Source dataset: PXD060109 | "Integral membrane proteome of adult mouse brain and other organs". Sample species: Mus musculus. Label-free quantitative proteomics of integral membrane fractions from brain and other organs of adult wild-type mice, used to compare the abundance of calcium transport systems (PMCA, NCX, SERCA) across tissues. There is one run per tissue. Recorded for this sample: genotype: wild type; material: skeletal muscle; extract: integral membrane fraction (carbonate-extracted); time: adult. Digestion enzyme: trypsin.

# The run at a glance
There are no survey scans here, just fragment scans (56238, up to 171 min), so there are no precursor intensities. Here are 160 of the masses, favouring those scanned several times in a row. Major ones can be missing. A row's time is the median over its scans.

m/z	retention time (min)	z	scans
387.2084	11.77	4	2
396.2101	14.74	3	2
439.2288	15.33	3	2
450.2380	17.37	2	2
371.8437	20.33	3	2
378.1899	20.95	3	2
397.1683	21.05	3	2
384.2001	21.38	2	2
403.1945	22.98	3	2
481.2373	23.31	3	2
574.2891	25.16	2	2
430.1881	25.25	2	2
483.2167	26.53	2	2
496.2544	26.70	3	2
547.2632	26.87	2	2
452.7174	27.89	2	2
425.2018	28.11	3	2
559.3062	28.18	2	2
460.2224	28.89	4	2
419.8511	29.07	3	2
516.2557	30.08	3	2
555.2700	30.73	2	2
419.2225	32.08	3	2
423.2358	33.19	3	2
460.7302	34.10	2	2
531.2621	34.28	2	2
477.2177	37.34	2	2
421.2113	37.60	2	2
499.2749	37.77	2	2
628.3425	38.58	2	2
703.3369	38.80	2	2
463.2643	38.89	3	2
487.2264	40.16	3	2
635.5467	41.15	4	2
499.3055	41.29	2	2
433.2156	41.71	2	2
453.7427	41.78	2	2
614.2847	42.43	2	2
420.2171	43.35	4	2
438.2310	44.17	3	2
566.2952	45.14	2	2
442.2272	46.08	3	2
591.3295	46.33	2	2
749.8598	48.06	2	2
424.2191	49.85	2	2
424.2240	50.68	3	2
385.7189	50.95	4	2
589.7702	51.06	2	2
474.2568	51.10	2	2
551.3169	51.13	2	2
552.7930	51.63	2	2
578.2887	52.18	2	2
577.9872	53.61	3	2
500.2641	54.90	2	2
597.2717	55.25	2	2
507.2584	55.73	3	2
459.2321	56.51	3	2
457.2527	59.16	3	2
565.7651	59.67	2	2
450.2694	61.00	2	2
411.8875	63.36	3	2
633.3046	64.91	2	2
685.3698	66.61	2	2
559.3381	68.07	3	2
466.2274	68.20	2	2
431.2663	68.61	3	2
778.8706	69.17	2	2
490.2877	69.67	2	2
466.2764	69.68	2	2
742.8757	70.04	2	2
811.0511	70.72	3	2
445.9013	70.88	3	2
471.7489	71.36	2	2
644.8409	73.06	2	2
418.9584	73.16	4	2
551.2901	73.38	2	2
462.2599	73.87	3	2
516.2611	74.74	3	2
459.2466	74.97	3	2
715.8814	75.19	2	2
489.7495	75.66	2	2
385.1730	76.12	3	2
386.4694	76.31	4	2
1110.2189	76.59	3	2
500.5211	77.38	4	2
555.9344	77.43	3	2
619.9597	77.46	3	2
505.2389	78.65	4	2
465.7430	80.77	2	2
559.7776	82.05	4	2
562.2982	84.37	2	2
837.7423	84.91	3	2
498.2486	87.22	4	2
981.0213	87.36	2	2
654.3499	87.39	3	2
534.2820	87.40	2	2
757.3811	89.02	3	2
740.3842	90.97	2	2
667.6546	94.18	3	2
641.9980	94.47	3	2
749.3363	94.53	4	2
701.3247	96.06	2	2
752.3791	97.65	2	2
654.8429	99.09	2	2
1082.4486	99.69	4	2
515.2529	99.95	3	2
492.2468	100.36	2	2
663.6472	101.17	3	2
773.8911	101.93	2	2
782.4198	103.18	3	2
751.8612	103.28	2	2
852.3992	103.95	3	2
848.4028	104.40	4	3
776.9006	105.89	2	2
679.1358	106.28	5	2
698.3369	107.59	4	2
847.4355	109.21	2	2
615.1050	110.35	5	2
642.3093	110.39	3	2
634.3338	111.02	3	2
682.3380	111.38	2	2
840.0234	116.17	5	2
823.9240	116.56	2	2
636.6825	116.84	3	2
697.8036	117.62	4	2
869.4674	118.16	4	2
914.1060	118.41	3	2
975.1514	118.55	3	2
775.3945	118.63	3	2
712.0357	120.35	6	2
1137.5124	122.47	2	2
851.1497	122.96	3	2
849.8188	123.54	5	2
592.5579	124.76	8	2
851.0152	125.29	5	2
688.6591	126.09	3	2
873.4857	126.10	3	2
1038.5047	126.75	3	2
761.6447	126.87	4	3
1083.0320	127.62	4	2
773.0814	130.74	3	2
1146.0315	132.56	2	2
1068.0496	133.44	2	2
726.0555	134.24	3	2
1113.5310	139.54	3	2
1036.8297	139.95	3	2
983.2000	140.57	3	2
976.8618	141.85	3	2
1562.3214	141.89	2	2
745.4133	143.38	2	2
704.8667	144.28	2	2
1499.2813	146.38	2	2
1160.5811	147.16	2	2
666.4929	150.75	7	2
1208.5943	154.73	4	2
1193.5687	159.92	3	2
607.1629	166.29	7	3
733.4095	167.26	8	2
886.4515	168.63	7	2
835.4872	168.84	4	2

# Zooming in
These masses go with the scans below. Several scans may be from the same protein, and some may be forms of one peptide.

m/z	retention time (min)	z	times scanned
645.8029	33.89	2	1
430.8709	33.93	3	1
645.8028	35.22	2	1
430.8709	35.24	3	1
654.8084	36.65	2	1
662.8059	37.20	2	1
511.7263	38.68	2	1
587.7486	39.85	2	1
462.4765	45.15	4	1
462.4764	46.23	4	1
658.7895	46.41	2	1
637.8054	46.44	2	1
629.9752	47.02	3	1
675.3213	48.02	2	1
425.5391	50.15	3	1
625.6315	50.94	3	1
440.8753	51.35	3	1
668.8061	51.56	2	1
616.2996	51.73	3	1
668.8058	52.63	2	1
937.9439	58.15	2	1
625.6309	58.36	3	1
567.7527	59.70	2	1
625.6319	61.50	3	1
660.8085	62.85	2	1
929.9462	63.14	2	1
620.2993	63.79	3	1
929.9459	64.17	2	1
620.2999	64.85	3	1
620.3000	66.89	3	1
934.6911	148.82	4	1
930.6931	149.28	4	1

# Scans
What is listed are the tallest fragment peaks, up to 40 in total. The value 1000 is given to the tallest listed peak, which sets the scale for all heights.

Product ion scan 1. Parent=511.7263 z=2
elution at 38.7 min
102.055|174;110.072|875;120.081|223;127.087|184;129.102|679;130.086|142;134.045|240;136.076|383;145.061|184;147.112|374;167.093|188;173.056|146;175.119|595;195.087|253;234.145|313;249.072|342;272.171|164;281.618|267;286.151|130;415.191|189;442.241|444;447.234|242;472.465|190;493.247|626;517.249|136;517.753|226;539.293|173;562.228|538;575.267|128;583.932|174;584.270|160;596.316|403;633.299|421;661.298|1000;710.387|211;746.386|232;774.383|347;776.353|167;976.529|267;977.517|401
Top hit: REEM[Oxidation]VLDD (confidence 99%)
Source protein: Sarcoplasmic/endoplasmic reticulum calcium ATPase 1 (Atp2a1, Q8R429)
Matched peaks:
b5 661.30
b4 562.23
a5 633.30
b6 774.38
y2 249.07
b4 2+ 281.62
y1 134.05
a6 746.39
b6-CH4SO 710.39
b3 415.19
imm. E 102.06
b2 286.15

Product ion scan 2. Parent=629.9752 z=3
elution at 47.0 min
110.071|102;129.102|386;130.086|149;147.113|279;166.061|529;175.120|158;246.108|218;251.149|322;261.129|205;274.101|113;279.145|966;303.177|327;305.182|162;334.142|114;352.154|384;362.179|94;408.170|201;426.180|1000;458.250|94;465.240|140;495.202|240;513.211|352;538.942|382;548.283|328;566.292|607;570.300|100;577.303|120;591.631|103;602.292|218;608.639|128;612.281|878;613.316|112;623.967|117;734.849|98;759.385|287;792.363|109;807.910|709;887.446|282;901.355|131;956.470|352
Top hit: [Carbamidomethyl]-DTPPKREEMVLDDSAK (confidence 20%); or D[Carbamidomethyl]TPPKREEMVLDDSAK (confidence 15%); or none of these (confidence 65%)
Too few site-determining ions to place the modification firmly.
Source protein: Sarcoplasmic/endoplasmic reticulum calcium ATPase 1 (Atp2a1, Q8R429), if the peptide is right
Matched peaks for the leading candidate:
b10-NH3 2+ 612.28
y14 2+ 807.91
y1-H2O 129.10
y14 3+ 538.94
y13 2+ 759.39
y1 147.11
a2 246.11
y3 305.18
y1-NH3 130.09
prec-H2O 3+ 623.97
b2 274.10
b13 2+ 792.36
b12 2+ 734.85

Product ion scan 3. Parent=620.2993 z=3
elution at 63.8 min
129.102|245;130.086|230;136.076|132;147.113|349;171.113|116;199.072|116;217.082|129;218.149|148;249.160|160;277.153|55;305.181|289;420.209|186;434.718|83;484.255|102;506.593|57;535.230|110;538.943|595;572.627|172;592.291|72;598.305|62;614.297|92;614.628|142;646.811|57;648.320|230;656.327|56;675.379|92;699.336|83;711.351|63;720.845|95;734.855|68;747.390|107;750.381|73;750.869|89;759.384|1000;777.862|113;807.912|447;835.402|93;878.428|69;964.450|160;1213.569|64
Top hit: [Formyl]-DTPPKREEMVLDDSAK (confidence 80%); or none of these (confidence 20%)
Source protein: Sarcoplasmic/endoplasmic reticulum calcium ATPase 1 (Atp2a1, Q8R429), if the peptide is right
Matched peaks:
y13 2+ 759.38
y14 3+ 538.94
y14 2+ 807.91
y1 147.11
y3 305.18
y1-H2O 129.10
y1-NH3 130.09
y6 648.32
y4 420.21
y15 3+ 572.63
y2 218.15
prec-NH3 3+ 614.63
a2 217.08
b13 2+ 777.86
y5 535.23
y7 747.39
prec-H2O 3+ 614.30
y13-NH3 2+ 750.87
y13-H2O 2+ 750.38
y8 878.43
y13 3+ 506.59
y11 2+ 646.81

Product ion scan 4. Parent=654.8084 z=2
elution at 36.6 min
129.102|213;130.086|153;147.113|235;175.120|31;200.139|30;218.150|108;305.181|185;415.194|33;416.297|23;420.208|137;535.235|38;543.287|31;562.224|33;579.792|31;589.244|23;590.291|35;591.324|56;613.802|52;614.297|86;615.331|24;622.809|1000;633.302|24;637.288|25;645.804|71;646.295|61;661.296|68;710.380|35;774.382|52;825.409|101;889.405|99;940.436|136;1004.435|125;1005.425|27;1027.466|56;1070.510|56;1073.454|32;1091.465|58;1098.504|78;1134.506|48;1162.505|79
Compared with scan 1, this peptide measures about 286.16 Da heavier. Recurring here: that scan's b3, b4, b5 and b6. Shifted by that mass: scan 1's y1 to 420.21 (y4 here), y2 to 535.24 (y5 here).
Top hit: REEM[Oxidation]VLDDSAK (confidence 99%)
Source protein: Sarcoplasmic/endoplasmic reticulum calcium ATPase 1 (Atp2a1, Q8R429)
Matched peaks:
prec-CH4SO 2+ 622.81
y1 147.11
y1-H2O 129.10
y3 305.18
y1-NH3 130.09
y4 420.21
b8-CH4SO 940.44
b8 1004.44
y2 218.15
b7-CH4SO 825.41
b7 889.41
b10 1162.51
b10-CH4SO 1098.50
prec-H2O 2+ 645.80
b5 661.30
prec-NH3 2+ 646.30
b9 1091.47
b9-CH4SO 1027.47
b6 774.38
y10-H2O 1134.51
y5 535.24
b6-CH4SO 710.38
b3 415.19
b4 562.22
b9-H2O 1073.45
y2-H2O 200.14
a5 633.30

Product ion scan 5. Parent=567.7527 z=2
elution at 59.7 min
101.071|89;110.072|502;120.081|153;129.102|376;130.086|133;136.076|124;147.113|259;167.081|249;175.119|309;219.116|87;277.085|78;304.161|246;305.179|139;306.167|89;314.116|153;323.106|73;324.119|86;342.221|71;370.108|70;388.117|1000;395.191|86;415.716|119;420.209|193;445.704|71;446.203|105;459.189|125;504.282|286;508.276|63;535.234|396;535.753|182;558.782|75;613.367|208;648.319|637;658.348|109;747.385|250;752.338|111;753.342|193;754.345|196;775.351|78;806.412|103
Top hit: EE[Dehydrated]M[Oxidation]VLDDSAK (confidence 45%); or E[Dehydrated]EM[Oxidation]VLDDSAK (confidence 45%)
Too few site-determining ions to place the modification firmly.
Source protein: Sarcoplasmic/endoplasmic reticulum calcium ATPase 1 (Atp2a1, Q8R429)
Matched peaks for the leading candidate:
b3 388.12
y6 648.32
y5 535.23
y1-H2O 129.10
y1 147.11
y7 747.39
y4 420.21
prec-CH4SO 2+ 535.75
y3 305.18
y1-NH3 130.09
b3-CH4SO 324.12
b3-H2O 370.11

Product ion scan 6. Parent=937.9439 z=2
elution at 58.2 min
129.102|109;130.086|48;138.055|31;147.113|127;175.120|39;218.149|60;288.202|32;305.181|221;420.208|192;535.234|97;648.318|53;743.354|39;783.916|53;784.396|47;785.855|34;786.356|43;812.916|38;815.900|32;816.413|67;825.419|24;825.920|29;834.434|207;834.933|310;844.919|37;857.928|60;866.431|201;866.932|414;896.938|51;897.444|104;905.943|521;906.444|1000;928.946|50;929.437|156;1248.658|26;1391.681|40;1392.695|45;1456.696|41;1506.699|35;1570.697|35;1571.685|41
Relative to scan 4, this peptide measures about 566.27 Da heavier. The peaks in common include that scan's y1, y2, y3, y4 and y5. Moved by the same mass: scan 4's b8 to 1570.70 (b13 here).
Top hit: [Formyl]-DTPPKREEM[Oxidation]VLDDSAK (confidence 80%); or [Formyl]-DTPP[Oxidation]KREEMVLDDSAK (confidence 5%); or [Formyl]-DTP[Oxidation]PKREEMVLDDSAK (confidence 5%)
Too few site-determining ions to place the modification firmly.
Source protein: Sarcoplasmic/endoplasmic reticulum calcium ATPase 1 (Atp2a1, Q8R429)
Matched peaks for the leading candidate:
prec-CH4SO 2+ M+1 906.44
prec-CH4SO 2+ 905.94
y15 2+ M+1 866.93
y15-CH4SO 2+ M+1 834.93
y3 305.18
y15-CH4SO 2+ 834.43
y15 2+ 866.43
y4 420.21
y1 147.11
y1-H2O 129.10
y5 535.23
y2 218.15
y6 648.32
y1-NH3 130.09
b12-CH4SO M+1 1392.70
b13 2+ M+1 786.36
b12-CH4SO 1391.68
b13-CH4SO 1506.70
b13 1570.70
b13 2+ 785.86
y14 2+ 815.90

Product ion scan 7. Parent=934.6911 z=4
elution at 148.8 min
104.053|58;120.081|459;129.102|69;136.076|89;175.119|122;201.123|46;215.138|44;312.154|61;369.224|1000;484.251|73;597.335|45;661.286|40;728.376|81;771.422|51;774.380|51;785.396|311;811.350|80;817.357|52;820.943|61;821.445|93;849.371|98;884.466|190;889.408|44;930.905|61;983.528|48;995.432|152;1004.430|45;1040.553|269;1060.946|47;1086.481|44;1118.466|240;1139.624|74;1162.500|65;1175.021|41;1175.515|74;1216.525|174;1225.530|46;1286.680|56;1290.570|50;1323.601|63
Compared with scan 4, this peptide measures about 2427.13 Da heavier. Recurring here: scan 4's b6, b7, b8 and b10.
Top hit: REEM[Oxidation]VLDDSAKFMEYEMDLTFVGVVGMLDPPR (confidence 99%)
Source protein: Sarcoplasmic/endoplasmic reticulum calcium ATPase 1 (Atp2a1, Q8R429)
Matched peaks:
y3 369.22
imm. F 120.08
y7 785.40
y10 1040.55
b18 2+ 1118.47
y8 884.47
b20-H2O 2+ 1216.53
b16 2+ 995.43
y1 175.12
b14 2+ 849.37
imm. Y 136.08
y6 728.38
y11 1139.62
y4 484.25
b10 1162.50
b15 2+ 930.91
imm. M 104.05
y12 1286.68
b20 3+ 817.36
b6 774.38
y9 983.53
b17 2+ 1060.95
b20 2+ 1225.53
y5 597.34
b8 1004.43
b7 889.41
int LT 215.14

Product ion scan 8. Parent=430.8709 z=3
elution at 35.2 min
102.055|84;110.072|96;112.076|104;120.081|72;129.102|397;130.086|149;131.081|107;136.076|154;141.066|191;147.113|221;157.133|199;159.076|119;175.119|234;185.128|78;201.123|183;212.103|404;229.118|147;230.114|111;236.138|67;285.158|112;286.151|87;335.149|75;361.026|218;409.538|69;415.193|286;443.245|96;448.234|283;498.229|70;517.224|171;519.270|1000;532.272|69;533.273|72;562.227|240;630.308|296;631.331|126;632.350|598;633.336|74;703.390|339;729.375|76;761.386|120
Top hit: REEM[Oxidation]VLD[Dehydrated]DSAK (confidence 40%); or REEM[Oxidation]VLDD[Dehydrated]SAK (confidence 40%); or REEM[Oxidation]VLDDS[Dehydrated]AK (confidence 10%)
Too few site-determining ions to place the modification firmly.
Source protein: Sarcoplasmic/endoplasmic reticulum calcium ATPase 1 (Atp2a1, Q8R429)
Matched peaks for the leading candidate:
y1-H2O 129.10
y6 630.31
b3 415.19
b4 562.23
y1 147.11
y2-NH3 201.12
y5 517.22
y1-NH3 130.09
b2 286.15
imm. E 102.06
y7 729.38
b4-CH4SO 498.23
prec-CH4SO 3+ 409.54

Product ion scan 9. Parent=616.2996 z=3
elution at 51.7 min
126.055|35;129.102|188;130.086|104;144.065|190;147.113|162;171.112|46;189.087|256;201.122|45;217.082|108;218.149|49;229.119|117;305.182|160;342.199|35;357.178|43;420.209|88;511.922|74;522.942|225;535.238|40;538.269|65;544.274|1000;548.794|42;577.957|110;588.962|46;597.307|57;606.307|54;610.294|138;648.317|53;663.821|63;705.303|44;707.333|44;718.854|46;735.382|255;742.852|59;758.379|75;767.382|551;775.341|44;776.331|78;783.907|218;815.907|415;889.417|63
Relative to scan 4, this peptide measures about 538.27 Da heavier. Shared peaks include scan 4's y1, y2, y3, y4 and y5.
Top hit: DTPPKREEM[Oxidation]VLDDSAK (confidence 99%)
Source protein: Sarcoplasmic/endoplasmic reticulum calcium ATPase 1 (Atp2a1, Q8R429)
Matched peaks:
y14 3+ 544.27
y13 2+ 767.38
y14 2+ 815.91
a2 189.09
y13-CH4SO 2+ 735.38
y14-CH4SO 2+ 783.91
y1-H2O 129.10
y1 147.11
y3 305.18
prec-H2O 3+ 610.29
int LD 229.12
y15 3+ 577.96
b2 217.08
y1-NH3 130.09
y4 420.21
y13-H2O 2+ 758.38
y13 3+ 511.92
y6 648.32
y2 218.15
y12 2+ 718.85
y2-NH3 201.12
y5 535.24

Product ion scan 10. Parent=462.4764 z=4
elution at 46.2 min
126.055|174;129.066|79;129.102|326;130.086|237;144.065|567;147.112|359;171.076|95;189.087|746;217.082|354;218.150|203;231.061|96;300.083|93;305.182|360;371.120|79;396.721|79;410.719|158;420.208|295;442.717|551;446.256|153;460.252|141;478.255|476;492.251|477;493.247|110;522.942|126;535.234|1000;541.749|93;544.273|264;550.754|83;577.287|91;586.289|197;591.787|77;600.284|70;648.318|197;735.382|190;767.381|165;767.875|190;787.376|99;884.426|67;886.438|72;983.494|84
The same neutral mass as scan 9, in a different charge state, but 5 min earlier. The peaks in common include scan 9's y1, y2, y3, y4, y5, y6, y13 2+ and y14 3+.
Top hit: DTPPKREEM[Oxidation]VLDDSAK (confidence 99%)
Source protein: Sarcoplasmic/endoplasmic reticulum calcium ATPase 1 (Atp2a1, Q8R429)
Matched peaks:
y5 535.23
a2 189.09
y3 305.18
y1 147.11
b2 217.08
y1-H2O 129.10
y4 420.21
y14 3+ 544.27
y1-NH3 130.09
y2 218.15
y6 648.32
y13-CH4SO 2+ 735.38
y13 2+ 767.38
int PKREEM[Oxidation] 787.38
int DD 231.06
b9-H2O 2+ 541.75
b9 2+ 550.75
b10 2+ 600.28

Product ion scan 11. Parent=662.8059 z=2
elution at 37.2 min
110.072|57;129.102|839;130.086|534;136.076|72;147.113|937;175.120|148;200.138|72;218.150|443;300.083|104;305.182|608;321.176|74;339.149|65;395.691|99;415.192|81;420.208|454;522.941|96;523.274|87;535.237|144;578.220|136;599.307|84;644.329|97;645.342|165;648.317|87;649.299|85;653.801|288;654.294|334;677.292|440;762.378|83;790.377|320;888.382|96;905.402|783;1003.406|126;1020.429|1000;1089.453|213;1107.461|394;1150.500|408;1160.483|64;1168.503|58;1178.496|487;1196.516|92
Against scan 4, the neutral mass is about 15.99 Da heavier. The peaks in common include scan 4's b3, y1, y2, y3, y4 and y5. Moved by the same mass: scan 4's b4 to 578.22, b5 to 677.29, b6 to 790.38, b7 to 905.40, b8 to 1020.43.
Top hit: REEM[Dioxidation]VLDDSAK (confidence 90%)
Source protein: Sarcoplasmic/endoplasmic reticulum calcium ATPase 1 (Atp2a1, Q8R429)
Matched peaks:
b8 1020.43
y1 147.11
y1-H2O 129.10
b7 905.40
y3 305.18
y1-NH3 130.09
b10 1178.50
y4 420.21
y2 218.15
b5 677.29
y10-H2O 1150.50
b9 1107.46
prec-NH3 2+ 654.29
b6 790.38
prec-H2O 2+ 653.80
b9-H2O 1089.45
y5 535.24
b4 578.22
b8-NH3 1003.41
b6 2+ 395.69
b7-NH3 888.38
y6 648.32
a5 649.30
a6 762.38
b3 415.19
y2-H2O 200.14
b5 2+ 339.15
b10-H2O 1160.48
y10 1168.50

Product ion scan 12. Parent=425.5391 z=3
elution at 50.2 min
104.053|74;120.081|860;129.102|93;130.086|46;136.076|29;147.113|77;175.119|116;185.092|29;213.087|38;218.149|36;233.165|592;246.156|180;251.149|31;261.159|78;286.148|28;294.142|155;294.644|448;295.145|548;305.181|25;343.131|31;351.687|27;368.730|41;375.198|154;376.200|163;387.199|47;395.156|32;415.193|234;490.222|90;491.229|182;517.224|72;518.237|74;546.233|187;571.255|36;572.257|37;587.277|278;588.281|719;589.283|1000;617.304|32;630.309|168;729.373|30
Top hit: REEMVLD[Dehydrated]DSAK (confidence 20%); or REEMVLDD[Dehydrated]SAK (confidence 20%); or none of these (confidence 60%)
Too few site-determining ions to place the modification firmly.
Source protein: Sarcoplasmic/endoplasmic reticulum calcium ATPase 1 (Atp2a1, Q8R429), if the peptide is right
Matched peaks for the leading candidate:
b3 415.19
b4 546.23
y6 630.31
y1-H2O 129.10
y1 147.11
a4 518.24
imm. M 104.05
y5 517.22
a3 387.20
y1-NH3 130.09
y2 218.15
y7 729.37
b2 286.15
y3 305.18

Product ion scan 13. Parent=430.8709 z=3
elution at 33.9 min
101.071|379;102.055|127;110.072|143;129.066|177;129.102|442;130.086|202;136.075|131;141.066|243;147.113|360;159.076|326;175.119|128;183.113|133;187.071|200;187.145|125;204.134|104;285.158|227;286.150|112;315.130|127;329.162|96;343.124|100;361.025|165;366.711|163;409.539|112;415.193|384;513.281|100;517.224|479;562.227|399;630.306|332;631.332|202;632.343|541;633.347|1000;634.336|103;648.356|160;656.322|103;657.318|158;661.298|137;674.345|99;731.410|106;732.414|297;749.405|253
Top hit: REEM[Oxidation]VLDD[Dehydrated]SAK (confidence 40%); or REEM[Oxidation]VLD[Dehydrated]DSAK (confidence 40%); or REEM[Oxidation]VLDDS[Dehydrated]AK (confidence 10%)
Too few site-determining ions to place the modification firmly.
Source protein: Sarcoplasmic/endoplasmic reticulum calcium ATPase 1 (Atp2a1, Q8R429)
Matched peaks for the leading candidate:
y5 517.22
y1-H2O 129.10
b4 562.23
b3 415.19
y1 147.11
y6 630.31
y1-NH3 130.09
b5 661.30
imm. E 102.06
b2 286.15
prec-CH4SO 3+ 409.54

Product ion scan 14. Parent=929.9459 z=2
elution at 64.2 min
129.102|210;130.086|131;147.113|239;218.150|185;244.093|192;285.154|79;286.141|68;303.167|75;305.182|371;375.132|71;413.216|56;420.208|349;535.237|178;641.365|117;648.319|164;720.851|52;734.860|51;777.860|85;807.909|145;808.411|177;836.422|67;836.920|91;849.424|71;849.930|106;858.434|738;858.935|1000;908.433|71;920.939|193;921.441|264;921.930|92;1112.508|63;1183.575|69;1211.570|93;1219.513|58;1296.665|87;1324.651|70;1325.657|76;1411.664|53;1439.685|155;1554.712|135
Compared with scan 9, this peptide measures about 12.00 Da heavier. The peaks in common include that scan's y1, y2, y3, y4, y5 and y6.
Top hit: [Formyl]-DTPPKREEMVLDDSAK (confidence 85%); or none of these (confidence 15%)
Source protein: Sarcoplasmic/endoplasmic reticulum calcium ATPase 1 (Atp2a1, Q8R429)
Matched peaks:
y15 2+ M+1 858.94
y15 2+ 858.43
y3 305.18
y4 420.21
prec-NH3 2+ 921.44
y1 147.11
y1-H2O 129.10
prec-H2O 2+ 920.94
y2 218.15
y5 535.24
y14 2+ M+1 808.41
y6 648.32
b12 1439.69
y14 2+ 807.91
b13 1554.71
y1-NH3 130.09
y15-NH3 2+ 849.93
b10 1211.57
a11 1296.67
b13 2+ 777.86
b11 M+1 1325.66
y15-H2O 2+ 849.42
b11 1324.65
a10 1183.58
b9 1112.51

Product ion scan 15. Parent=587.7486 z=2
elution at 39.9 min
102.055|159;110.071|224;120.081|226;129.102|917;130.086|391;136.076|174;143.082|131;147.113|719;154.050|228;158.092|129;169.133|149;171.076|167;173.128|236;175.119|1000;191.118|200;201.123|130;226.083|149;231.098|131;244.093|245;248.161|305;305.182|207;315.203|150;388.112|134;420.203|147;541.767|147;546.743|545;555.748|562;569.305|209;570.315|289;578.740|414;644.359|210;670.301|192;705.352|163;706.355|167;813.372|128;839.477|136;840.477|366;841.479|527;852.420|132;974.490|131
Top hit: EEM[Oxidation]VLDDSAK, carrying a sodium ion in place of a proton (+21.982 Da) at an undetermined site (confidence 40%); or none of these (confidence 60%)
Source protein: Sarcoplasmic/endoplasmic reticulum calcium ATPase 1 (Atp2a1, Q8R429), if the peptide is right
Matched peaks:
y1-H2O 129.10
y1 147.11
prec-CH4SO 2+ 555.75
prec-H2O 2+ 578.74
y1-NH3 130.09
y3 305.18
y6 670.30
a1 102.06
y4 420.20
b3-H2O 388.11
a2 231.10
y2-NH3 201.12

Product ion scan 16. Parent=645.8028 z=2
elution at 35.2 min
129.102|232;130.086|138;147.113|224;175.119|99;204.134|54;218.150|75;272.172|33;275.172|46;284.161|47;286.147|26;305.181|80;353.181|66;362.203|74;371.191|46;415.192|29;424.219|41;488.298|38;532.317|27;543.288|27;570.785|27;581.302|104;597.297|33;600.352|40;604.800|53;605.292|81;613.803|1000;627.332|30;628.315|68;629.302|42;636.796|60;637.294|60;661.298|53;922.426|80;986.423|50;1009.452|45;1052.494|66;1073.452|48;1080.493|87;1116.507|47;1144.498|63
Top hit: REEM[Oxidation]VLD[Dehydrated]DSAK (confidence 45%); or REEM[Oxidation]VLDD[Dehydrated]SAK (confidence 45%)
Too few site-determining ions to place the modification firmly.
Source protein: Sarcoplasmic/endoplasmic reticulum calcium ATPase 1 (Atp2a1, Q8R429)
Matched peaks for the leading candidate:
prec-CH4SO 2+ 613.80
y1-H2O 129.10
y1 147.11
y1-NH3 130.09
b10-CH4SO 1080.49
y3 305.18
b8-CH4SO 922.43
y2 218.15
b10 1144.50
prec-NH3 2+ 637.29
prec-H2O 2+ 636.80
b5 661.30
b8 986.42
b9 1073.45
b9-CH4SO 1009.45
b5-CH4SO 597.30
b3 415.19
b2 286.15

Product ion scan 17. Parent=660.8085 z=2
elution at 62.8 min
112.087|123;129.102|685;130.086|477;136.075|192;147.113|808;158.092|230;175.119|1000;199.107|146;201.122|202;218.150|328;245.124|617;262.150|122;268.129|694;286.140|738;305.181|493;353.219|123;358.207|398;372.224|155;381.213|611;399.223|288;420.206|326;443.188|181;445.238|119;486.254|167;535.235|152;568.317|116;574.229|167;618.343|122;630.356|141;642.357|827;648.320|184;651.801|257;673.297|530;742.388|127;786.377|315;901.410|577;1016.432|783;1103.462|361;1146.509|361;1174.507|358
Relative to scan 14, the neutral mass is about 538.27 Da lighter. Recurring here: that scan's y1, y2, y3, y4, y5 and y6. Shifted by that mass: scan 14's b9 to 574.23 (b4 here), b10 to 673.30 (b5 here), b11 to 786.38 (b6 here), b12 to 901.41 (b7 here), b13 to 1016.43 (b8 here).
Top hit: [Formyl]-REEMVLDDSAK (confidence 70%); or none of these (confidence 30%)
Source protein: Sarcoplasmic/endoplasmic reticulum calcium ATPase 1 (Atp2a1, Q8R429), if the peptide is right
Matched peaks:
y1 147.11
b8 1016.43
y1-H2O 129.10
b7 901.41
b5 673.30
y3 305.18
y1-NH3 130.09
a10 1146.51
b9 1103.46
b10 1174.51
y2 218.15
y4 420.21
b6 786.38
prec-H2O 2+ 651.80
y2-NH3 201.12
y6 648.32
b3 443.19
b4 574.23
y5 535.24
imm. R-NH3 112.09

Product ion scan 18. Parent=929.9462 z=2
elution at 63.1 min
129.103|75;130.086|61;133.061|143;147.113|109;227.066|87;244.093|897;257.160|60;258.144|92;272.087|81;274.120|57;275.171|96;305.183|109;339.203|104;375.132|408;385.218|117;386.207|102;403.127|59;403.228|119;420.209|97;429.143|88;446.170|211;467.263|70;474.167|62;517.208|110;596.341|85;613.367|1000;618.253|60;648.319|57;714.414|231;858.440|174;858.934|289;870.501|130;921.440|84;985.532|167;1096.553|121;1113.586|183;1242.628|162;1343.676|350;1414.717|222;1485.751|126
Top hit: [Formyl]-DTPPKREEMVLDDSAK (confidence 40%); or none of these (confidence 60%)
Source protein: Sarcoplasmic/endoplasmic reticulum calcium ATPase 1 (Atp2a1, Q8R429), if the peptide is right
Matched peaks:
y15 2+ M+1 858.93
y15 2+ 858.44
y1 147.11
y3 305.18
y4 420.21
b2-H2O 227.07
prec-NH3 2+ 921.44
y1-H2O 129.10
y1-NH3 130.09
y6 648.32

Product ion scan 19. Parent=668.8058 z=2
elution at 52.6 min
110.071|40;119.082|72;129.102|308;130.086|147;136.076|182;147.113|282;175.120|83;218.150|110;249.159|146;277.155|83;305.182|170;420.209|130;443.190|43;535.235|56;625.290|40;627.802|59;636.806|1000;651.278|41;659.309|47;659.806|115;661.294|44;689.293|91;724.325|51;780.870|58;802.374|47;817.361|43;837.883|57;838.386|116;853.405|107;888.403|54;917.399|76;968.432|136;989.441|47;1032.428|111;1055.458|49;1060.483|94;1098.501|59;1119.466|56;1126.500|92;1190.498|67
Against scan 4, the neutral mass is about 27.99 Da heavier. The peaks in common include that scan's y1, y2, y3, y4 and y5. Moved by the same mass: scan 4's b3 to 443.19, b5 to 689.29, b6 to 802.37, b7 to 917.40, b8 to 1032.43.
Top hit: [Formyl]-REEM[Oxidation]VLDDSAK (confidence 70%); or none of these (confidence 30%)
Source protein: Sarcoplasmic/endoplasmic reticulum calcium ATPase 1 (Atp2a1, Q8R429), if the peptide is right
Matched peaks:
prec-CH4SO 2+ 636.81
y1-H2O 129.10
y1 147.11
y3 305.18
y1-NH3 130.09
b8-CH4SO 968.43
y4 420.21
prec-H2O 2+ 659.81
b8 1032.43
y2 218.15
b7-CH4SO 853.41
b10-CH4SO 1126.50
b5 689.29
b7 917.40
b10 1190.50
b9 1119.47
y5 535.24
b9-CH4SO 1055.46
b6 802.37
a5 661.29
b3 443.19
b5-CH4SO 625.29

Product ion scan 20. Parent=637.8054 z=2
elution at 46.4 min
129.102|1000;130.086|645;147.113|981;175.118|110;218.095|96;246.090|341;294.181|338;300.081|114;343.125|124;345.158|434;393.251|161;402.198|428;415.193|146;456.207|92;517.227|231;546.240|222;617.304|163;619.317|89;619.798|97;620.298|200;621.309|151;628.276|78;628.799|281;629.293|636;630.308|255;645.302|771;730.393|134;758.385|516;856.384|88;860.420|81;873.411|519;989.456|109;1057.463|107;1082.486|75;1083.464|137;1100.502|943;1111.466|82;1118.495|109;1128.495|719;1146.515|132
Compared with scan 4, this peptide measures about 34.01 Da lighter. The peaks in common include scan 4's b3 and y1. Shifted by that mass: scan 4's b9 to 1057.46, b10 to 1128.50.
Top hit: REEMVLDD[Dehydrated]SAK (confidence 65%); or REEMVLDDS[Dehydrated]AK (confidence 20%)
Too few site-determining ions to place the modification firmly.
Source protein: Sarcoplasmic/endoplasmic reticulum calcium ATPase 1 (Atp2a1, Q8R429)
Matched peaks for the leading candidate:
y1-H2O 129.10
y1 147.11
y10-H2O 1100.50
b5 645.30
b10 1128.50
y1-NH3 130.09
prec-NH3 2+ 629.29
b7 873.41
b6 758.39
y4 402.20
prec-H2O 2+ 628.80
y6 630.31
y5 517.23
b4 546.24
a5 617.30
b3 415.19
a6 730.39
int DD[Dehydrated]S 300.08
y9 989.46
y10 1118.50
b9 1057.46
b7-NH3 856.38
b10-NH3 1111.47
y8 860.42
b5-NH3 628.28

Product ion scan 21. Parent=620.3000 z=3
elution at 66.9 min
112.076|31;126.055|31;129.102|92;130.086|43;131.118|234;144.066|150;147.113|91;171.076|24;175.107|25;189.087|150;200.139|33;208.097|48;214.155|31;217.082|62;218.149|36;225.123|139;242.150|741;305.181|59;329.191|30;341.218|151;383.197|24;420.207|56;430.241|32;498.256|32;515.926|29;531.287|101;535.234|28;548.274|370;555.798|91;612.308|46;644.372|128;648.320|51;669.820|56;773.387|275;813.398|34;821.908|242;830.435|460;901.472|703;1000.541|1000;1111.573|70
Same neutral mass as scan 14, at another charge, but 3 min later. A modification may sit on another residue here, which would move the fragments between the two sites. The peaks in common include scan 14's y1, y2, y3, y4, y5 and y6.
Top hit: DTPPK[Formyl]REEMVLDDSAK (confidence 80%); or none of these (confidence 20%)
Source protein: Sarcoplasmic/endoplasmic reticulum calcium ATPase 1 (Atp2a1, Q8R429), if the peptide is right
Matched peaks:
y14 3+ 548.27
y13 2+ 773.39
y14 2+ 821.91
a2 189.09
y1-H2O 129.10
y1 147.11
b2 217.08
y3 305.18
y4 420.21
y6 648.32
y1-NH3 130.09
y2 218.15
y14-NH3 2+ 813.40
y2-H2O 200.14
y13 3+ 515.93
y5 535.23

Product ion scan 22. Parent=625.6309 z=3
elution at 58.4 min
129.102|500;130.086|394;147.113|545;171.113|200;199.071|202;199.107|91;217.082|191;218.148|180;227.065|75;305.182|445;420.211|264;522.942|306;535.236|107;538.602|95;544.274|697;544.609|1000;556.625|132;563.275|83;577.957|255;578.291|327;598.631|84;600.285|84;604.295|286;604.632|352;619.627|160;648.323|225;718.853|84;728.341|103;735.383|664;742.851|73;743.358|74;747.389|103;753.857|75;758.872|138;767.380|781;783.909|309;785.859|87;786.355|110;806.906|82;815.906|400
Relative to scan 14, the neutral mass is about 15.99 Da heavier. Recurring here: that scan's y1, y2, y3, y4, y5 and y6. Moved by the same mass, divided by the ion's charge: scan 14's b13 2+ to 785.86, y14 2+ to 815.91.
Top hit: [Formyl]-DTPPKREEM[Oxidation]VLDDSAK (confidence 75%); or DT[Formyl]PPKREEM[Oxidation]VLDDSAK (confidence 10%); or none of these (confidence 15%)
Too few site-determining ions to place the modification firmly.
Source protein: Sarcoplasmic/endoplasmic reticulum calcium ATPase 1 (Atp2a1, Q8R429)
Matched peaks for the leading candidate:
y14 3+ M+1 544.61
y13 2+ 767.38
y14 3+ 544.27
y13-CH4SO 2+ 735.38
y1 147.11
y1-H2O 129.10
y3 305.18
y14 2+ 815.91
y1-NH3 130.09
prec-CH4SO 3+ M+1 604.63
y15 3+ M+1 578.29
y14-CH4SO 2+ 783.91
prec-CH4SO 3+ 604.30
y4 420.21
y15 3+ 577.96
y6 648.32
int TP-CO 171.11
a2 217.08
y2 218.15
prec-H2O 3+ 619.63
y13-NH3 2+ 758.87
b13 2+ M+1 786.36
y5 535.24
b12 2+ 728.34
y7 747.39
int TP 199.11
b13 2+ 785.86
y12 2+ 718.85
y14-H2O 2+ 806.91
b2-H2O 227.07

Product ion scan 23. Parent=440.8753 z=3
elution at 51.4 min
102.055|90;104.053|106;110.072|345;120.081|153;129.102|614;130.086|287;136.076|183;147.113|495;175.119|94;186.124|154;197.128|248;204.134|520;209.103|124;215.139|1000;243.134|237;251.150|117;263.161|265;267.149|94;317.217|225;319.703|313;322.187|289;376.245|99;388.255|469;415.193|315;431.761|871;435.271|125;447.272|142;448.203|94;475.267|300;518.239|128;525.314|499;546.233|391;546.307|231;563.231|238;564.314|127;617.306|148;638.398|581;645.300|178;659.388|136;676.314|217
Top hit: REEMVLDDS[Formyl]AK (confidence 85%); or none of these (confidence 15%)
Source protein: Sarcoplasmic/endoplasmic reticulum calcium ATPase 1 (Atp2a1, Q8R429)
Matched peaks:
y1-H2O 129.10
y1 147.11
b4 546.23
b3 415.19
y1-NH3 130.09
y5 563.23
y6 676.31
b5 645.30
a5 617.31
y9 2+ 518.24
imm. M 104.05
y4 448.20
imm. E 102.06

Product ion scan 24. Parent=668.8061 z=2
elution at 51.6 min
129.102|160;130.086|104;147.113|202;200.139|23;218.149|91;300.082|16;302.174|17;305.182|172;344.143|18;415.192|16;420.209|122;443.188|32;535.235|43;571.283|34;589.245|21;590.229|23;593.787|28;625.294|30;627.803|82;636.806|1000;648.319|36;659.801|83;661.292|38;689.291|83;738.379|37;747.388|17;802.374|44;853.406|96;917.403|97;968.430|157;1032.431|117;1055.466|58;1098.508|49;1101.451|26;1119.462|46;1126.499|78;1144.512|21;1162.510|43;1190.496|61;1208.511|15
Against scan 4, the neutral mass is about 28.00 Da heavier. The peaks in common include scan 4's y1, y2, y3, y4 and y5. Shifted by that mass: scan 4's b3 to 443.19, b4 to 590.23, b5 to 689.29, b6 to 802.37, b7 to 917.40.
Top hit: [Formyl]-REEM[Oxidation]VLDDSAK (confidence 70%); or none of these (confidence 30%)
Source protein: Sarcoplasmic/endoplasmic reticulum calcium ATPase 1 (Atp2a1, Q8R429), if the peptide is right
Matched peaks:
prec-CH4SO 2+ 636.81
y1 147.11
y3 305.18
y1-H2O 129.10
b8-CH4SO 968.43
y4 420.21
b8 1032.43
y1-NH3 130.09
b7 917.40
b7-CH4SO 853.41
y2 218.15
b5 689.29
prec-H2O 2+ 659.80
b10-CH4SO 1126.50
b10 1190.50
b9-CH4SO 1055.47
b9 1119.46
b6 802.37
y5 535.24
a10 1162.51
b6-CH4SO 738.38
y6 648.32
b3 443.19
b5-CH4SO 625.29
b9-H2O 1101.45
b4 590.23
y2-H2O 200.14
int LDD 344.14
y7 747.39
a3 415.19

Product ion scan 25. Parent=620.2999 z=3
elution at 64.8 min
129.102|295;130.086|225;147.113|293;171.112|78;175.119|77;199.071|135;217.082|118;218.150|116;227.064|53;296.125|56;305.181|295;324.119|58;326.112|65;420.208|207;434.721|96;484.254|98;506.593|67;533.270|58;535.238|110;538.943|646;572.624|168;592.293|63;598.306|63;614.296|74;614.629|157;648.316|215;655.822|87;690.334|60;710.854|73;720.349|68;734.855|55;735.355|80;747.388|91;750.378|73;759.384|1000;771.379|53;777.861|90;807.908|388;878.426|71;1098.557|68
Same neutral mass as scan 14, at another charge. Shared peaks include scan 14's b13 2+, y1, y2, y3, y4, y5, y6 and y14 2+.
Top hit: [Formyl]-DTPPKREEMVLDDSAK (confidence 80%); or DT[Formyl]PPKREEMVLDDSAK (confidence 5%)
Too few site-determining ions to place the modification firmly.
Source protein: Sarcoplasmic/endoplasmic reticulum calcium ATPase 1 (Atp2a1, Q8R429)
Matched peaks for the leading candidate:
y13 2+ 759.38
y14 3+ 538.94
y14 2+ 807.91
y1-H2O 129.10
y3 305.18
y1 147.11
y1-NH3 130.09
y6 648.32
y4 420.21
y15 3+ 572.62
prec-NH3 3+ 614.63
a2 217.08
y2 218.15
y5 535.24
y7 747.39
b13 2+ 777.86
prec-H2O 3+ 614.30
y12 2+ 710.85
y13-H2O 2+ 750.38
y8 878.43
b12 2+ 720.35
y13 3+ 506.59
b3-H2O 324.12
b2-H2O 227.06
int PKREEM 771.38

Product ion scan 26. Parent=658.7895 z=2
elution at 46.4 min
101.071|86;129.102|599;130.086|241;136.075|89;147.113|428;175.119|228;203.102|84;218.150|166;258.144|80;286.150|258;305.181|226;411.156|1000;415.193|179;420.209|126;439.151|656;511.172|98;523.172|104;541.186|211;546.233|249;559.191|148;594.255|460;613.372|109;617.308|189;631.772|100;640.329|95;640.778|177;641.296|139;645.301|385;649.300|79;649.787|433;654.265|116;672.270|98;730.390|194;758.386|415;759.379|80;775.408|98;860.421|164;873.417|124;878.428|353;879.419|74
Compared with scan 23, this peptide measures about 4.04 Da lighter. Recurring here: that scan's b3, b4, b5 and y1. Moved by the same mass: that scan's y5 to 559.19, y6 to 672.27.
Top hit: REEMVLDDSAK, carrying an aluminium ion in place of three protons (+23.958 Da) at an undetermined site (confidence 90%)
Source protein: Sarcoplasmic/endoplasmic reticulum calcium ATPase 1 (Atp2a1, Q8R429)
Matched peaks:
y1-H2O 129.10
prec-H2O 2+ 649.79
y1 147.11
b6 758.39
b5 645.30
b2 286.15
b4 546.23
y1-NH3 130.09
y3 305.18
y5-H2O 541.19
a6 730.39
a5 617.31
b3 415.19
y2 218.15
y5 559.19
y4 420.21
y6-H2O 654.27
y6 672.27

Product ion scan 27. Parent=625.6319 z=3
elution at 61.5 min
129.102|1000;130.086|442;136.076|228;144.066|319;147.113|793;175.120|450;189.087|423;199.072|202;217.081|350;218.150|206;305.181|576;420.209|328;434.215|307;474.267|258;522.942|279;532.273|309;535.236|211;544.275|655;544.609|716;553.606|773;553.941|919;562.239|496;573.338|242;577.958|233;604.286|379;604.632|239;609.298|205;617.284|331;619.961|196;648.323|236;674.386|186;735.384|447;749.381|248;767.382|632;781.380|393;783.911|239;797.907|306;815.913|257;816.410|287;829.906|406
Top hit: DTPPK[Formyl]REEM[Oxidation]VLDDSAK (confidence 40%); or none of these (confidence 60%)
Source protein: Sarcoplasmic/endoplasmic reticulum calcium ATPase 1 (Atp2a1, Q8R429), if the peptide is right
Matched peaks:
y1-H2O 129.10
y14 3+ M+1 553.94
y1 147.11
y14 3+ 553.61
y3 305.18
y1-NH3 130.09
a2 189.09
y14 2+ 829.91
y13 2+ 781.38
b2 217.08
y4 420.21
y14-CH4SO 2+ 797.91
y13-CH4SO 2+ 749.38
y6 648.32
y5 535.24
y2 218.15
b2-H2O 199.07
prec-NH3 3+ 619.96

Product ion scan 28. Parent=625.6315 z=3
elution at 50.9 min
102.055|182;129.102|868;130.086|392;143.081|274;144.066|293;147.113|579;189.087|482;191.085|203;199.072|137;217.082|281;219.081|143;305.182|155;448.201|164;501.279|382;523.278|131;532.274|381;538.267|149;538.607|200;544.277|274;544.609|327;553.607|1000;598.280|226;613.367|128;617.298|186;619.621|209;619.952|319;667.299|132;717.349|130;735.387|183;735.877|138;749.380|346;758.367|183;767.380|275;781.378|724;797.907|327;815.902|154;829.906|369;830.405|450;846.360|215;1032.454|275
Top hit: unknown

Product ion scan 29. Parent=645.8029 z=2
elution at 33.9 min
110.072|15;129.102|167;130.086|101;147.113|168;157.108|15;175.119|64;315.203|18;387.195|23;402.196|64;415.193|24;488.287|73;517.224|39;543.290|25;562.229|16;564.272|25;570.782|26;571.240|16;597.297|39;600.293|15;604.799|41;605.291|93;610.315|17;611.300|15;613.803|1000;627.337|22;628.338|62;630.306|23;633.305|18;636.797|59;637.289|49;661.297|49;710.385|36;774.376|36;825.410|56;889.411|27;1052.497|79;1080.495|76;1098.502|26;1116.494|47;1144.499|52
Against scan 4, this peptide measures about 18.01 Da lighter. Shared peaks include scan 4's b3, b4, b5, b6, b7 and y1. Shifted by that mass: that scan's b10 to 1144.50, y4 to 402.20, y5 to 517.22.
Top hit: REEM[Oxidation]VLDD[Dehydrated]SAK (confidence 65%); or REEM[Oxidation]VLDDS[Dehydrated]AK (confidence 20%)
Too few site-determining ions to place the modification firmly.
Source protein: Sarcoplasmic/endoplasmic reticulum calcium ATPase 1 (Atp2a1, Q8R429)
Matched peaks for the leading candidate:
prec-CH4SO 2+ 613.80
y1 147.11
y1-H2O 129.10
y1-NH3 130.09
b10-CH4SO 1080.50
y4 402.20
prec-H2O 2+ 636.80
b7-CH4SO 825.41
b10 1144.50
b5 661.30
prec-NH3 2+ 637.29
y10-H2O 1116.49
b5-CH4SO 597.30
y5 517.22
b6-CH4SO 710.39
b6 774.38
b7 889.41
b3 415.19
a3 387.20
y6 630.31
a5 633.31
b4 562.23

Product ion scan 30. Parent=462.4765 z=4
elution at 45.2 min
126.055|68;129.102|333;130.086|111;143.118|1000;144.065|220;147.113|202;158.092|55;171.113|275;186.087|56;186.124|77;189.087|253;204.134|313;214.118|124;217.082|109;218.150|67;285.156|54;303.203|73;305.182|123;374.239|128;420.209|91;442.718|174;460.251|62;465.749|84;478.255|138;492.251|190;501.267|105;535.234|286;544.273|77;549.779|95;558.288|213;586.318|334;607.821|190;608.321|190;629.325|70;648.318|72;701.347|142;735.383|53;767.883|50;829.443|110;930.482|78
The same neutral mass as scan 9, at another charge, but 7 min earlier. Recurring here: scan 9's b2, y1, y2, y3, y4, y5, y6 and y14 3+.
Top hit: DTPPKREEM[Oxidation]VLDDSAK (confidence 90%)
Source protein: Sarcoplasmic/endoplasmic reticulum calcium ATPase 1 (Atp2a1, Q8R429)
Matched peaks:
y1-H2O 129.10
y5 535.23
a2 189.09
y1 147.11
y3 305.18
y1-NH3 130.09
b2 217.08
y4 420.21
y14 3+ 544.27
y6 648.32
y2 218.15
Probable co-eluting peptide: GIVNATKDPDAVGK [z=3] - b2 171.11, y2 204.13, y3 303.20, y4 374.24, y6 586.32, y7 701.35, y8 829.44, y9 930.48

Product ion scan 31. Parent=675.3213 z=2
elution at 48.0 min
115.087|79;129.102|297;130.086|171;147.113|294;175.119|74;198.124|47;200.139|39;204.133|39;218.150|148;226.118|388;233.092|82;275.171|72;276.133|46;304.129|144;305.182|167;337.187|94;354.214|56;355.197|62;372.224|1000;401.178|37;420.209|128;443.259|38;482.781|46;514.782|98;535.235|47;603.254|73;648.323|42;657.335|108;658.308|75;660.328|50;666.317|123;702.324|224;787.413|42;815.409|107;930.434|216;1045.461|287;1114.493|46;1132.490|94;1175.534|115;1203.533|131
Top hit: RE[Carbamidomethyl]EMVLDDSAK (confidence 25%); or REE[Carbamidomethyl]MVLDDSAK (confidence 20%); or REEM[Carbamidomethyl]VLDDSAK (confidence 20%); or [Carbamidomethyl]-REEMVLDDSAK (confidence 5%); or none of these (confidence 30%)
Too few site-determining ions to place the modification firmly.
Source protein: Sarcoplasmic/endoplasmic reticulum calcium ATPase 1 (Atp2a1, Q8R429), if the peptide is right
Matched peaks for the leading candidate:
y1-H2O 129.10
y1 147.11
b8 1045.46
b5 702.32
b7 930.43
y1-NH3 130.09
y3 305.18
y2 218.15
b10 1203.53
y4 420.21
prec-H2O 2+ 666.32
y10-H2O 1175.53
b6 815.41
b9 1132.49
b4 603.25
y5 535.24
b9-H2O 1114.49
a6 787.41
y6 648.32
y2-H2O 200.14

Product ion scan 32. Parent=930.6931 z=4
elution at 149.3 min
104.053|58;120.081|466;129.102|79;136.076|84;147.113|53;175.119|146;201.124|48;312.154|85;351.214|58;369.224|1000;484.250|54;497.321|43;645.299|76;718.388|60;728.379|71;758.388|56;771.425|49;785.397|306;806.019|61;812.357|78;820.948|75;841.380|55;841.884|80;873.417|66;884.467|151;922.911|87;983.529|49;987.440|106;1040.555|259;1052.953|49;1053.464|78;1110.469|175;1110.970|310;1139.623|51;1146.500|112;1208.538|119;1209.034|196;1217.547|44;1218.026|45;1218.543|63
Against scan 7, the neutral mass is about 15.99 Da lighter. Recurring here: scan 7's y3, y4, y6, y7, y8, y9, y10 and y11. Moved by the same mass, divided by the ion's charge: that scan's b6 to 758.39, b7 to 873.42, b10 to 1146.50, b14 2+ to 841.38, b15 2+ to 922.91.
Top hit: REEMVLDDSAKFMEYEMDLTFVGVVGMLDPPR (confidence 99%)
Source protein: Sarcoplasmic/endoplasmic reticulum calcium ATPase 1 (Atp2a1, Q8R429)
Matched peaks:
y3 369.22
imm. F 120.08
b18 2+ M+1 1110.97
y7 785.40
y10 1040.56
b20-NH3 2+ 1209.03
b18 2+ 1110.47
y8 884.47
y1 175.12
b20-H2O 2+ 1208.54
b10 1146.50
b16 2+ 987.44
b15 2+ 922.91
imm. Y 136.08
b14 2+ M+1 841.88
b5 645.30
y6 728.38
b7 873.42
y3-H2O 351.21
imm. M 104.05
b6 758.39
b14 2+ 841.38
y4 484.25
y11 1139.62
y9 983.53
b17 2+ 1052.95
b20 2+ 1217.55

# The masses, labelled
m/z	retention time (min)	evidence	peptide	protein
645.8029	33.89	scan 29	REEM[Oxidation]VLDD[Dehydrated]SAK (site uncertain)	Atp2a1
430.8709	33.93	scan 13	REEM[Oxidation]VLDD[Dehydrated]SAK (site uncertain)	Atp2a1
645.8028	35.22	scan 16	REEM[Oxidation]VLD[Dehydrated]DSAK (site uncertain)	Atp2a1
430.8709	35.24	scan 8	REEM[Oxidation]VLD[Dehydrated]DSAK (site uncertain)	Atp2a1
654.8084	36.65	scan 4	REEM[Oxidation]VLDDSAK	Atp2a1
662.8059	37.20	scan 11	REEM[Dioxidation]VLDDSAK	Atp2a1
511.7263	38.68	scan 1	REEM[Oxidation]VLDD	Atp2a1
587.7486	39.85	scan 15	EEM[Oxidation]VLDDSAK with a sodium ion in place of a proton (+21.982 Da) (unlocalised) (only a guess)	Atp2a1, if the peptide is right
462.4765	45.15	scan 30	DTPPKREEM[Oxidation]VLDDSAK	Atp2a1
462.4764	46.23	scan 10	DTPPKREEM[Oxidation]VLDDSAK	Atp2a1
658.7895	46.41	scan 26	REEMVLDDSAK + an aluminium ion in place of three protons (+23.958 Da) (site open)	Atp2a1
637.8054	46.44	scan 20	REEMVLDD[Dehydrated]SAK (site uncertain)	Atp2a1
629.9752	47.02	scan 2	[Carbamidomethyl]-DTPPKREEMVLDDSAK (only a guess)	Atp2a1, if the peptide is right
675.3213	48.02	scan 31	RE[Carbamidomethyl]EMVLDDSAK (only a guess)	Atp2a1, if the peptide is right
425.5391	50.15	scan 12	REEMVLD[Dehydrated]DSAK (only a guess)	Atp2a1, if the peptide is right
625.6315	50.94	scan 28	no label	-
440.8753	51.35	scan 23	REEMVLDDS[Formyl]AK	Atp2a1
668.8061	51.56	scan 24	[Formyl]-REEM[Oxidation]VLDDSAK (uncertain)	Atp2a1, if the peptide is right
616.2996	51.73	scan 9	DTPPKREEM[Oxidation]VLDDSAK	Atp2a1
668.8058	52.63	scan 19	[Formyl]-REEM[Oxidation]VLDDSAK (uncertain)	Atp2a1, if the peptide is right
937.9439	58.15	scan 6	[Formyl]-DTPPKREEM[Oxidation]VLDDSAK (site uncertain)	Atp2a1
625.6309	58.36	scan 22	[Formyl]-DTPPKREEM[Oxidation]VLDDSAK (site uncertain)	Atp2a1
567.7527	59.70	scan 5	EE[Dehydrated]M[Oxidation]VLDDSAK (site uncertain)	Atp2a1
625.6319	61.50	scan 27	DTPPK[Formyl]REEM[Oxidation]VLDDSAK (only a guess)	Atp2a1, if the peptide is right
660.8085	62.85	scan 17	[Formyl]-REEMVLDDSAK (uncertain)	Atp2a1, if the peptide is right
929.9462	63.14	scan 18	[Formyl]-DTPPKREEMVLDDSAK (only a guess)	Atp2a1, if the peptide is right
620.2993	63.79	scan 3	[Formyl]-DTPPKREEMVLDDSAK (uncertain)	Atp2a1, if the peptide is right
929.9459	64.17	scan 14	[Formyl]-DTPPKREEMVLDDSAK	Atp2a1
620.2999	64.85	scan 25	[Formyl]-DTPPKREEMVLDDSAK (site uncertain)	Atp2a1
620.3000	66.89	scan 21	DTPPK[Formyl]REEMVLDDSAK (uncertain)	Atp2a1, if the peptide is right
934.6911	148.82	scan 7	REEM[Oxidation]VLDDSAKFMEYEMDLTFVGVVGMLDPPR	Atp2a1
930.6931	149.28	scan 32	REEMVLDDSAKFMEYEMDLTFVGVVGMLDPPR	Atp2a1

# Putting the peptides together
- Scans 1, 4, 5, 6, 7, 8, 9, 10, 11, 13, 14, 16, 20, 22, 23, 25, 26, 29, 30 and 32: 5 peptides of Sarcoplasmic/endoplasmic reticulum calcium ATPase 1 (Atp2a1, Q8R429). These scans cover residues 568-604 of its 994 residues. Scans 2, 3, 12, 15, 17, 18, 19, 21, 24, 27 and 31 may belong here too.